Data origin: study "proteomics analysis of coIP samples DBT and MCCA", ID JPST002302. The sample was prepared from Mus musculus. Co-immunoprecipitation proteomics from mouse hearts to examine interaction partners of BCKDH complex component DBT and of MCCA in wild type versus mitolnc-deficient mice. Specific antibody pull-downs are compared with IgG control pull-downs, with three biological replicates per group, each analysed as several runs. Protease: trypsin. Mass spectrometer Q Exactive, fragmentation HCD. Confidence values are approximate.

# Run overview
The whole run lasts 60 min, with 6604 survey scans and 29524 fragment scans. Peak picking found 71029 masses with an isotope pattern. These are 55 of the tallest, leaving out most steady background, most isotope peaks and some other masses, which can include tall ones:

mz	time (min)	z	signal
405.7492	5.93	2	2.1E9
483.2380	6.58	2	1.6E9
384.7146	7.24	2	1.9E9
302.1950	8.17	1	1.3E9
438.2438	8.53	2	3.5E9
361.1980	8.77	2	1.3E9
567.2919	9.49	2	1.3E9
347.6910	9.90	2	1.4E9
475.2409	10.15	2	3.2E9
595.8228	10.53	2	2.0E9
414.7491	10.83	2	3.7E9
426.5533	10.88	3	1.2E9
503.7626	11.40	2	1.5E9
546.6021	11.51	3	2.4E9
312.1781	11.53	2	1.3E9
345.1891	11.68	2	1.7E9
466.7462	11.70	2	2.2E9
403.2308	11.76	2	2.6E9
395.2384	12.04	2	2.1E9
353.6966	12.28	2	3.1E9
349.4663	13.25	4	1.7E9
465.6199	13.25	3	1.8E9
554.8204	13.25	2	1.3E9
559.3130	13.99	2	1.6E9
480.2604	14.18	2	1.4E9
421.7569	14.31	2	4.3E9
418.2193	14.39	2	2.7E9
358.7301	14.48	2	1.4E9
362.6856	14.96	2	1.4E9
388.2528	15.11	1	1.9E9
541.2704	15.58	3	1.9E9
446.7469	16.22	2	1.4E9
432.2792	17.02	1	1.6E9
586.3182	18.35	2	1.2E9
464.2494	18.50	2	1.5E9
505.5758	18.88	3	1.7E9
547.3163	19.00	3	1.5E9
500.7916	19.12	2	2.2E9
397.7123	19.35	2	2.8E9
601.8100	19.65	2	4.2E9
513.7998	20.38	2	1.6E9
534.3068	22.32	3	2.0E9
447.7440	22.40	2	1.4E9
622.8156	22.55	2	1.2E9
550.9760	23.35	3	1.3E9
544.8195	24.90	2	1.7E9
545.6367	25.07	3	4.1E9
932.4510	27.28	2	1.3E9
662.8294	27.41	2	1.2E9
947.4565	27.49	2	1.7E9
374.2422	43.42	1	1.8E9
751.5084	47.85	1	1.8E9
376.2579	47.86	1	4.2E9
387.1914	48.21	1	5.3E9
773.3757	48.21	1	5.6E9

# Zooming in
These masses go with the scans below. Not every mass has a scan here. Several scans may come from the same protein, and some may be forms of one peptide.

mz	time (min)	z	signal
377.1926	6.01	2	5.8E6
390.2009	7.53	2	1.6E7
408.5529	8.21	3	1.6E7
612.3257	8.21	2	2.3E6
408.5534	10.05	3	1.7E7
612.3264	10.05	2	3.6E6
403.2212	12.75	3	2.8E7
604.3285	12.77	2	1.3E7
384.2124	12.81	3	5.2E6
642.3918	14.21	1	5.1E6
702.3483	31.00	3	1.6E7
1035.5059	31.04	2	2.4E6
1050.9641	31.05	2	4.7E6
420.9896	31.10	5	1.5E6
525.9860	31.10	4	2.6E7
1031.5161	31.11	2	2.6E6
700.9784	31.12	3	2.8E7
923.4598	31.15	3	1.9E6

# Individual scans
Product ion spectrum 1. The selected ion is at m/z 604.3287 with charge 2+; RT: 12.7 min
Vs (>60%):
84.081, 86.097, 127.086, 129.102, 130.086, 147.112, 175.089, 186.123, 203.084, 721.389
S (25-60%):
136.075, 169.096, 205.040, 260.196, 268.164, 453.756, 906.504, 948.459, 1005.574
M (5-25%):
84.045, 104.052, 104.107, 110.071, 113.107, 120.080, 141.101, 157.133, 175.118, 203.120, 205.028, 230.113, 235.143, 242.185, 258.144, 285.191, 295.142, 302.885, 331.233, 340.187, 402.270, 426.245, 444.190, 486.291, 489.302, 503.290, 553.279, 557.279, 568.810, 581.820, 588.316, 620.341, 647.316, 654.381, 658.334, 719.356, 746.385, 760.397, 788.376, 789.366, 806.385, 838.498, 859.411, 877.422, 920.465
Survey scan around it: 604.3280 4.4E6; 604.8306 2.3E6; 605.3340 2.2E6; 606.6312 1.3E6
Assignments:
84.081	imm K-NH3
86.097	imm L/I
104.052	imm M
129.102	y1-H2O
130.086	y1-NH3
147.112	y1
175.089	a2
203.084	b2
230.113	int. SAA
242.185	y2-H2O
260.196	y2
285.191	int. VK[+57.0215]
331.233	y3
402.270	y4
453.756	y8 2+
489.302	y5
503.290	y9 2+
568.810	y10 2+
588.316	b5
620.341	y6
719.356	b6
721.389	y7
788.376	b7-H2O
789.366	b7-NH3
806.385	b7
859.411	b8-H2O
877.422	b8
906.504	y8
920.465	a9
948.459	b9
1005.574	y9
Proposed sequence: AMVK[+57.0215]TMSAALK
ID confidence: probable, 90%
Source protein: Lipoamide acyltransferase component of branched-chain alpha-keto acid dehydrogenase complex, mitochondrial (Dbt, P53395)

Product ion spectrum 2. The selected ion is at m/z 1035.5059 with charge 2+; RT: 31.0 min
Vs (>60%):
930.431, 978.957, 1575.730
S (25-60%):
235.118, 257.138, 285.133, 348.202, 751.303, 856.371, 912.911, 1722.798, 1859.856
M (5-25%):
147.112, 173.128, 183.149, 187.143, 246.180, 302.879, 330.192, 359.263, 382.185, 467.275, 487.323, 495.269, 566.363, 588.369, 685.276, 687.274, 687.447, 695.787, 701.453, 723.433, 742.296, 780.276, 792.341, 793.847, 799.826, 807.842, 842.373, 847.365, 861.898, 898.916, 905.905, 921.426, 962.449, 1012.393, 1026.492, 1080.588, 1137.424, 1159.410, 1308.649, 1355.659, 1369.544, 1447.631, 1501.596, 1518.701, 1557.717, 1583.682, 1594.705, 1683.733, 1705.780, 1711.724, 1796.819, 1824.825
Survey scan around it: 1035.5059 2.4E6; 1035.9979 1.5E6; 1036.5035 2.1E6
Assignments:
147.112	y1
183.149	a2
235.118	int. PH
246.180	y2
257.138	int. HF-CO
285.133	int. HF
330.192	b3-H2O
348.202	b3
359.263	y3
382.185	int. PHF
467.275	y8-H2O 2+
487.323	y4
495.269	b4
588.369	y5
685.276	b11 2+
701.453	y6
792.341	b13 2+
847.365	b14-H2O 2+
856.371	b14 2+
861.898	y14 2+
912.911	b15 2+
921.426	y15-H2O 2+
930.431	y15 2+
962.449	b16 2+
978.957	y16 2+
1026.492	p-H2O 2+
1080.588	y9
1369.544	b11
1518.701	y12
1557.717	y13-H2O
1575.730	y13
1583.682	b13
1683.733	a14
1705.780	y14-NH3
1711.724	b14
1722.798	y14
1796.819	a15
1824.825	b15
1859.856	y15
Proposed sequence: IPHFGYC[+57.0215]DEIDLTQLVK, carrying a sodium ion in place of a proton (+21.982 Da) at an undetermined site
ID confidence: probable, 90%
Source protein: Lipoamide acyltransferase component of branched-chain alpha-keto acid dehydrogenase complex, mitochondrial (Dbt, P53395)

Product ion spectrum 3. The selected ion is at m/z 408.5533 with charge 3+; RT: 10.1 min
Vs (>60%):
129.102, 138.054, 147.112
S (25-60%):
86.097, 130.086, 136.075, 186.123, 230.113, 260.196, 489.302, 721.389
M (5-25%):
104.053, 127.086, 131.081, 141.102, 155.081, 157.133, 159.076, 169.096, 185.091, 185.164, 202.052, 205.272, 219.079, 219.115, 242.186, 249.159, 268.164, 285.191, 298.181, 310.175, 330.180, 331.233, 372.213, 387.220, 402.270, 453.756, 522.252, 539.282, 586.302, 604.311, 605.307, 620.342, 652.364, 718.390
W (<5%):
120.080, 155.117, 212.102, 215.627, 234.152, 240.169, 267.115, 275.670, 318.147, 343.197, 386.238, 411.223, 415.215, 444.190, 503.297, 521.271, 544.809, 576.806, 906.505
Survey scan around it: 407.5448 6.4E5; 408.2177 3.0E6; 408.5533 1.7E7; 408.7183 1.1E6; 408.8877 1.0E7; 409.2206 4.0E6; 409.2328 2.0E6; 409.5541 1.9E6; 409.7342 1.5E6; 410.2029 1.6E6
Against scan 1, the neutral mass is about 16.00 Da heavier. Recurring here: scan 1's y2, y3, y4, y5, y6, y7, y8 and y8 2+. Moved by the same mass, divided by the ion's charge: scan 1's b2 to 219.079, b5 to 604.311, y10 2+ to 576.806.
Assignments:
86.097	imm L/I
104.053	imm M
129.102	y1-H2O
130.086	y1-NH3
131.081	int. SA-CO
147.112	y1
155.081	b2-CH4SO
159.076	int. SA
212.102	int. SAA-H2O
219.079	b2
230.113	int. SAA
242.186	y2-H2O
260.196	y2
285.191	int. VK[+57.0215]
318.147	b3
331.233	y3
343.197	int. SAAL
386.238	int. VK[+57.0215]T
387.220	p-CH4SO 3+
402.270	y4
453.756	y8 2+
489.302	y5
544.809	y10-CH4SO 2+
576.806	y10 2+
586.302	b5-H2O
604.311	b5
620.342	y6
721.389	y7
906.505	y8
Proposed sequence: AM[+15.9949]VK[+57.0215]TMSAALK
ID confidence: probable, 90%
Source protein: Lipoamide acyltransferase component of branched-chain alpha-keto acid dehydrogenase complex, mitochondrial (Dbt, P53395)

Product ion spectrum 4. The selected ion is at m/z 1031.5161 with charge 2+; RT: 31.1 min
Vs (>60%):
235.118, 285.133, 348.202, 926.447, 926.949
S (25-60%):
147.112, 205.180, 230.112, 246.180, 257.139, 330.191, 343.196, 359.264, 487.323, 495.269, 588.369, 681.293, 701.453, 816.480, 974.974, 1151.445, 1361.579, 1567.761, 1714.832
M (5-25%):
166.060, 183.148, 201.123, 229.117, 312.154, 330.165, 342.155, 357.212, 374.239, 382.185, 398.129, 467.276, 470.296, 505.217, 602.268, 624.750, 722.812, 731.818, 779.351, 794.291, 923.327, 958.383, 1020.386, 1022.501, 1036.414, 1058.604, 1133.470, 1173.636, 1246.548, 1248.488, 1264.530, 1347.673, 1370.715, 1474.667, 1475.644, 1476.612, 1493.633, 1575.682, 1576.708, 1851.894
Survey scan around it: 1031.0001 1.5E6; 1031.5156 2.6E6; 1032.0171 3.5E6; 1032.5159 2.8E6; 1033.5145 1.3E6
Relative to scan 2, the neutral mass is about 7.98 Da lighter. Recurring here: that scan's b3, b4, y1, y2, y3, y4, y5 and y6. Shifted by that mass, divided by the ion's charge: that scan's b11 to 1361.579, b11 2+ to 681.293, y13 to 1567.761, y14 to 1714.832, y15 to 1851.894.
Assignments:
147.112	y1
183.148	a2
201.123	int. ID-CO
229.117	int. ID
230.112	int. TQ
235.118	int. PH
246.180	y2
257.139	int. HF-CO
285.133	int. HF
312.154	int. DLT-H2O
330.165	int. DLT
330.191	b3-H2O
342.155	int. HFG
343.196	int. LTQ
348.202	b3
359.264	y3
382.185	int. PHF
467.276	a4
470.296	y4-NH3
487.323	y4
495.269	b4
505.217	int. HFGY
588.369	y5
602.268	int. PHFGY
681.293	b11 2+
701.453	y6
779.351	b13-H2O 2+
816.480	y7
926.447	y15 2+
926.949	y15 2+ isotope
974.974	y16 2+
1022.501	p-H2O 2+
1058.604	y9
1133.470	b9
1173.636	y10
1246.548	b10
1347.673	y11
1361.579	b11
1474.667	b12
1567.761	y13
1714.832	y14
1851.894	y15
Proposed sequence: IPHFGYC[+71.0371]DEIDLTQLVK
ID confidence: probable, 90%
Source protein: Lipoamide acyltransferase component of branched-chain alpha-keto acid dehydrogenase complex, mitochondrial (Dbt, P53395)

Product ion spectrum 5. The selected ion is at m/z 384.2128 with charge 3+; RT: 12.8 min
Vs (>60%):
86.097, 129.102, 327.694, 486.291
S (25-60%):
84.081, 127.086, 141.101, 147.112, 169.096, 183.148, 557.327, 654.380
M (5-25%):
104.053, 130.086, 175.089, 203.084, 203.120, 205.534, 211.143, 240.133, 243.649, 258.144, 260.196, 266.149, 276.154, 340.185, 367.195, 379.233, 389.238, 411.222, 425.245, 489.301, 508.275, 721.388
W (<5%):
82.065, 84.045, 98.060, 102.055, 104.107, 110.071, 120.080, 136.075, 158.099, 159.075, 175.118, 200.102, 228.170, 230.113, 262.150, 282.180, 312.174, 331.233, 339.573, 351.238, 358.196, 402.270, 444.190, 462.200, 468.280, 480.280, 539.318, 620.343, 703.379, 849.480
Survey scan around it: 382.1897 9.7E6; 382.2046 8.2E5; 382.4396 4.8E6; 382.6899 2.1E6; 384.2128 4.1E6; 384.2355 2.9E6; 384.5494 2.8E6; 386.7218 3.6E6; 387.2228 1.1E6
Against scan 1, this peptide measures about 57.03 Da lighter. The peaks in common include scan 1's b2, y1, y2, y3, y4, y5, y6 and y7. Shifted by that mass, divided by the ion's charge: scan 1's y8 to 849.480, y8 2+ to 425.245.
Assignments:
84.081	imm K-NH3
86.097	imm L/I
104.053	imm M
129.102	y1-H2O
130.086	y1-NH3
147.112	y1
175.089	a2
203.084	b2
230.113	int. SAA
260.196	y2
266.149	b5 2+
331.233	y3
402.270	y4
425.245	y8 2+
489.301	y5
620.343	y6
703.379	y7-H2O
721.388	y7
849.480	y8
Proposed sequence: AMVKTMSAALK
ID confidence: confident, 99%
Source protein: Lipoamide acyltransferase component of branched-chain alpha-keto acid dehydrogenase complex, mitochondrial (Dbt, P53395)

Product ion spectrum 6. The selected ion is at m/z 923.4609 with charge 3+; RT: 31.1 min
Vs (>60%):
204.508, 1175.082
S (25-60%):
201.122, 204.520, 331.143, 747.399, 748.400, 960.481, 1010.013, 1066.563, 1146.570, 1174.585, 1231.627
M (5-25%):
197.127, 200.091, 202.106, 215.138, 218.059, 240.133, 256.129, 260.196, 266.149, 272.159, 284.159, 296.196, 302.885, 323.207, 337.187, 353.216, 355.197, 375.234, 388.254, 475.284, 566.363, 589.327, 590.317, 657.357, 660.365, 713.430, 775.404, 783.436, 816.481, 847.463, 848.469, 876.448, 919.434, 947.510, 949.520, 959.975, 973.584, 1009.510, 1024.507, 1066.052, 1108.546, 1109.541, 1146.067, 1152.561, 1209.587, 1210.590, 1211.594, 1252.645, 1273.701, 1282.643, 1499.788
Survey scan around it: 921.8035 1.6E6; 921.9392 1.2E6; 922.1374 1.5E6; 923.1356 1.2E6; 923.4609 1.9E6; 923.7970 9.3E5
Assignments:
816.481	y7
919.434	b16 2+
1024.507	y17 2+
1066.563	b10
1252.645	b12-H2O
Proposed sequence: TM[+15.9949]SAALKIPHFGYC[+57.0215]DEIDLTQLVK picked at isotope +2
ID confidence: unlikely, 25%
Source protein: Lipoamide acyltransferase component of branched-chain alpha-keto acid dehydrogenase complex, mitochondrial (Dbt, P53395), if the peptide is right

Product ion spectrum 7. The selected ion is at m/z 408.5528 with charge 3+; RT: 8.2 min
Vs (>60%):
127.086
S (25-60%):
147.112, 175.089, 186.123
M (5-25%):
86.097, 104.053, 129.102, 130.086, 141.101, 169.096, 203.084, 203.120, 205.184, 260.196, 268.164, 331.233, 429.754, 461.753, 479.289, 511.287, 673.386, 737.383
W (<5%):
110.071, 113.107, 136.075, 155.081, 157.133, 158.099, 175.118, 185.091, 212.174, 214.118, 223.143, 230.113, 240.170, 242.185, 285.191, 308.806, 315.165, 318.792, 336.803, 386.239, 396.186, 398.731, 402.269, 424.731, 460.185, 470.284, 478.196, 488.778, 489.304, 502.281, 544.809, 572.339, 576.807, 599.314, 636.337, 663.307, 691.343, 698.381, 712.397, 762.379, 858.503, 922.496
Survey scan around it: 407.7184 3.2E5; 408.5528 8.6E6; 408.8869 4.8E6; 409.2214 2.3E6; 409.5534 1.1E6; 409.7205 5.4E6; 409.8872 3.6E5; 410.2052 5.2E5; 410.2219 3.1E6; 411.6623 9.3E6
The same precursor as scan 3, but 2 min earlier. A modification may sit on another residue here, which would move the fragments between the two sites. Recurring here: scan 3's y1, y2, y3, y4, y5 and y10 2+.
Assignments:
86.097	imm L/I
104.053	imm M
129.102	y1-H2O
130.086	y1-NH3
147.112	y1
175.089	a2
203.084	b2
230.113	int. SAA
242.185	y2-H2O
260.196	y2
331.233	y3
386.239	int. VK[+57.0215]T
402.269	y4
429.754	y8-CH4SO 2+
461.753	y8 2+
479.289	y9-CH4SO 2+
489.304	y5
502.281	y9-H2O 2+
511.287	y9 2+
544.809	y10-CH4SO 2+
572.339	y6-CH4SO
576.807	y10 2+
636.337	y6
673.386	y7-CH4SO
737.383	y7
858.503	y8-CH4SO
922.496	y8
Proposed sequence: AMVK[+57.0215]TM[+15.9949]SAALK
ID confidence: probable, 90%
Source protein: Lipoamide acyltransferase component of branched-chain alpha-keto acid dehydrogenase complex, mitochondrial (Dbt, P53395)

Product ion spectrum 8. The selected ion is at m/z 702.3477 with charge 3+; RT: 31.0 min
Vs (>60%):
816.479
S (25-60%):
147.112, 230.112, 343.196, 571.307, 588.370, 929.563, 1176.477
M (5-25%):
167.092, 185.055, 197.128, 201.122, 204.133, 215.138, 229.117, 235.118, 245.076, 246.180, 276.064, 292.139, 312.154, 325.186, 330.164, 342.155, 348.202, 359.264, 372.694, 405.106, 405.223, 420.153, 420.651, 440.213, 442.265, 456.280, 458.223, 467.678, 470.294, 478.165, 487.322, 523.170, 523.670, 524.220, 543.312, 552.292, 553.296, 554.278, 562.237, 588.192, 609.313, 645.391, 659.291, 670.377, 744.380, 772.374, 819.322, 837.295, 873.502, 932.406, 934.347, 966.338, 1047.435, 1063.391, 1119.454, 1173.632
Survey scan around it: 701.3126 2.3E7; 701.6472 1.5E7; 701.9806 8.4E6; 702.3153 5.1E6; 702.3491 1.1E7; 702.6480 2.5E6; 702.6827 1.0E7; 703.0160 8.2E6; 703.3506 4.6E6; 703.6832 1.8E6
Compared with scan 2, this peptide measures about 35.02 Da heavier. Recurring here: scan 2's y1, y2, y3, y4 and y5.
Assignments:
147.112	y1
197.128	int. LT-H2O
201.122	int. ID-CO
215.138	int. LT
229.117	int. ID
230.112	int. TQ
245.076	int. DE
246.180	y2
276.064	int. C[+57.0215]D
292.139	int. PH[+57.0215]
312.154	int. DLT-H2O
325.186	int. LTQ-H2O
330.164	int. DLT
342.155	int. H[+57.0215]F
343.196	int. LTQ
359.264	y3
405.106	int. C[+57.0215]DE
405.223	b3
442.265	int. TQLV
456.280	y8-H2O 2+
458.223	int. DLTQ
470.294	y4-NH3
487.322	y4
524.220	b8 2+
552.292	b4
562.237	int. H[+57.0215]FGY
588.370	y5
609.313	b5
659.291	int. PH[+57.0215]FGY
744.380	a6
772.374	b6
816.479	y7
819.322	int. PH[+57.0215]FGYC[+57.0215]
929.563	y8
932.406	b7
1047.435	b8
1173.632	y10
1176.477	b9
Proposed sequence: IPH[+57.0215]FGYC[+57.0215]DEIDLTQLVK
ID confidence: likely, 70%
Source protein: Lipoamide acyltransferase component of branched-chain alpha-keto acid dehydrogenase complex, mitochondrial (Dbt, P53395), if the peptide is right

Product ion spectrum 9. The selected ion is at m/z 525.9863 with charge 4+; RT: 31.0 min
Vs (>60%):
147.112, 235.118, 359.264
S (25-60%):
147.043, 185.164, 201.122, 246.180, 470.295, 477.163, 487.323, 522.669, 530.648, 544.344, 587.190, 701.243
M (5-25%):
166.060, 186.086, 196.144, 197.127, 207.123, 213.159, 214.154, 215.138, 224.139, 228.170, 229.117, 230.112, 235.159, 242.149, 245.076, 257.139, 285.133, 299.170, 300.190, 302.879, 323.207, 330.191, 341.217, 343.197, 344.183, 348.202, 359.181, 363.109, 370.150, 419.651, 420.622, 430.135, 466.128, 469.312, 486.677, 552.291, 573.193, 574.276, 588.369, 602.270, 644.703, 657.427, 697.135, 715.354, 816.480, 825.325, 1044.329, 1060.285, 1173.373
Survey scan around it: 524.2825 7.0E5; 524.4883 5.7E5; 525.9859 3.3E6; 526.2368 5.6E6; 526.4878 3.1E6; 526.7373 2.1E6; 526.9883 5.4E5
Relative to scan 2, the neutral mass is about 30.92 Da heavier. Shared peaks include that scan's b3, y1, y2, y3, y4 and y5.
Assignments:
147.112	y1
228.170	y2-H2O
246.180	y2
330.191	b3-H2O
341.217	int. QLV
343.197	int. LTQ
348.202	b3
359.264	y3
469.312	y4-H2O
470.295	y4-NH3
487.323	y4
552.291	b5
588.369	y5
602.270	int. PHFGY
715.354	b6
816.480	y7
Proposed sequence: IPHFGYC[+57.0215]DEIDLTQLVK with an iron(III) ion in place of three protons (+52.911 Da) (unlocalised)
ID confidence: probable, 90%
Source protein: Lipoamide acyltransferase component of branched-chain alpha-keto acid dehydrogenase complex, mitochondrial (Dbt, P53395)

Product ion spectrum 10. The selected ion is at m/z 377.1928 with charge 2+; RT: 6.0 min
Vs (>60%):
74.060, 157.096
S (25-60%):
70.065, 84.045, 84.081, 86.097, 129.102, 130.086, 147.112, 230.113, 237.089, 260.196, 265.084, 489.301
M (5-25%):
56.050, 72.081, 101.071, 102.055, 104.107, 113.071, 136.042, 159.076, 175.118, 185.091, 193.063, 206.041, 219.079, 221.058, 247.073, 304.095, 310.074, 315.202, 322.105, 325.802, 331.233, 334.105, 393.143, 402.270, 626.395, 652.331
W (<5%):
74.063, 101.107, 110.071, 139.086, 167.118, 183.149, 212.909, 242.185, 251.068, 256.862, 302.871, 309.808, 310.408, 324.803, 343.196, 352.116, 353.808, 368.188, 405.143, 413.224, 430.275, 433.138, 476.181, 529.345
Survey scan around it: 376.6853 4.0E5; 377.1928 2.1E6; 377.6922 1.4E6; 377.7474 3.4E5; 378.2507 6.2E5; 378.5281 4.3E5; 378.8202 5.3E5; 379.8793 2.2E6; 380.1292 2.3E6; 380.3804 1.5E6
Relative to scan 5, this peptide measures about 397.25 Da lighter. The peaks in common include that scan's y1, y2, y3, y4 and y5.
Assignments:
74.060	a1
84.081	imm K-NH3
86.097	imm L/I
101.107	imm K
129.102	y1-H2O
130.086	y1-NH3
147.112	y1
159.076	int. SA
230.113	int. SAA
237.089	a2
242.185	y2-H2O
247.073	b2-H2O
251.068	int. M[+31.9898]S
260.196	y2
265.084	b2
304.095	int. M[+31.9898]SA-H2O
322.105	int. M[+31.9898]SA
331.233	y3
334.105	b3-H2O
343.196	int. SAAL
352.116	b3
368.188	p-H2O 2+
393.143	int. M[+31.9898]SAA
402.270	y4
405.143	b4-H2O
476.181	b5-H2O
489.301	y5
652.331	y6
Proposed sequence: TM[+31.9898]SAALK
ID confidence: probable, 90%
Source protein: Lipoamide acyltransferase component of branched-chain alpha-keto acid dehydrogenase complex, mitochondrial (Dbt, P53395)

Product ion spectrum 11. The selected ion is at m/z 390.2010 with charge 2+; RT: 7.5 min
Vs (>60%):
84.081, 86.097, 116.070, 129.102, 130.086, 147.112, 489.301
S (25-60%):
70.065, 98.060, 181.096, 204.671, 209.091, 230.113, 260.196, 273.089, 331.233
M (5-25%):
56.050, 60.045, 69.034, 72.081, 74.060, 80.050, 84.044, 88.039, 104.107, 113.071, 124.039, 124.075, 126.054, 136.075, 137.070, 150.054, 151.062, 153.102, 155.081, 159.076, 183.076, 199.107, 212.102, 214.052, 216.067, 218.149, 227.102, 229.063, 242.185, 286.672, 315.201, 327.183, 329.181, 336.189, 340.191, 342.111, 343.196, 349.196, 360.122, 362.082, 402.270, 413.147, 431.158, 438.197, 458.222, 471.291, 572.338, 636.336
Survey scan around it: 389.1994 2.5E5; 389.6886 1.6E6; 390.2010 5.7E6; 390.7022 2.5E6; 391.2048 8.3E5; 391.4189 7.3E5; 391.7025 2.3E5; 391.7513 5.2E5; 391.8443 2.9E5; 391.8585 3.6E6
Against scan 7, this peptide measures about 444.25 Da lighter. Shared peaks include that scan's y1, y2, y3, y4, y5 and y6.
Assignments:
60.045	imm S
74.060	imm T
84.081	imm K-NH3
86.097	imm L/I
116.070	a1
129.102	y1-H2O
130.086	y1-NH3
147.112	y1
212.102	int. SAA-H2O
227.102	b2-CH4SO
230.113	int. SAA
242.185	y2-H2O
260.196	y2
273.089	b2-H2O
331.233	y3
343.196	int. SAAL
360.122	b3-H2O
402.270	y4
431.158	b4-H2O
471.291	y5-H2O
489.301	y5
572.338	y6-CH4SO
636.336	y6
Proposed sequence: [+42.0106]-TM[+15.9949]SAALK
ID confidence: probable, 90%
Source protein: Lipoamide acyltransferase component of branched-chain alpha-keto acid dehydrogenase complex, mitochondrial (Dbt, P53395)

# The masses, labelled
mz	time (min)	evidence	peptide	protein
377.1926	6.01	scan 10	TM[+31.9898]SAALK	Dbt
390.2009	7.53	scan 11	[+42.0106]-TM[+15.9949]SAALK	Dbt
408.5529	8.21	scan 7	AMVK[+57.0215]TM[+15.9949]SAALK	Dbt
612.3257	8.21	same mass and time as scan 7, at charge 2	AMVK[+57.0215]TM[+15.9949]SAALK	Dbt
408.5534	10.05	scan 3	AM[+15.9949]VK[+57.0215]TMSAALK	Dbt
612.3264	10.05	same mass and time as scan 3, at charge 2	AM[+15.9949]VK[+57.0215]TMSAALK	Dbt
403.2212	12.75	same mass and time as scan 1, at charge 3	AMVK[+57.0215]TMSAALK	Dbt
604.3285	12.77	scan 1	AMVK[+57.0215]TMSAALK	Dbt
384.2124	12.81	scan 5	AMVKTMSAALK	Dbt
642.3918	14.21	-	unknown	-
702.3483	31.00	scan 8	IPH[+57.0215]FGYC[+57.0215]DEIDLTQLVK (uncertain)	Dbt, if the peptide is right
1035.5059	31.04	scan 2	IPHFGYC[+57.0215]DEIDLTQLVK and a sodium ion in place of a proton (+21.982 Da), position not fixed by the fragments	Dbt
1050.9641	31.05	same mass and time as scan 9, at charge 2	IPHFGYC[+57.0215]DEIDLTQLVK + an iron(III) ion in place of three protons (+52.911 Da) (site open)	Dbt
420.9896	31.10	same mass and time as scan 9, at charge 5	IPHFGYC[+57.0215]DEIDLTQLVK plus an iron(III) ion in place of three protons (+52.911 Da), site not determined	Dbt
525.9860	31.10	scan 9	IPHFGYC[+57.0215]DEIDLTQLVK with an iron(III) ion in place of three protons (+52.911 Da) (unlocalised)	Dbt
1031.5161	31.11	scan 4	IPHFGYC[+71.0371]DEIDLTQLVK	Dbt
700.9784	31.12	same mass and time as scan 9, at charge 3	IPHFGYC[+57.0215]DEIDLTQLVK plus an iron(III) ion in place of three protons (+52.911 Da), site not determined	Dbt
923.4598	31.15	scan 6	TM[+15.9949]SAALKIPHFGYC[+57.0215]DEIDLTQLVK picked at isotope +2 (only a guess)	Dbt, if the peptide is right

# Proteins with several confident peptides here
- Scans 1, 2, 3, 4, 5, 7, 9, 10 and 11: 3 peptides of Lipoamide acyltransferase component of branched-chain alpha-keto acid dehydrogenase complex, mitochondrial (Dbt, P53395). These scans cover residues 262-289 of its 482 residues. Scans 6 and 8 may belong here too.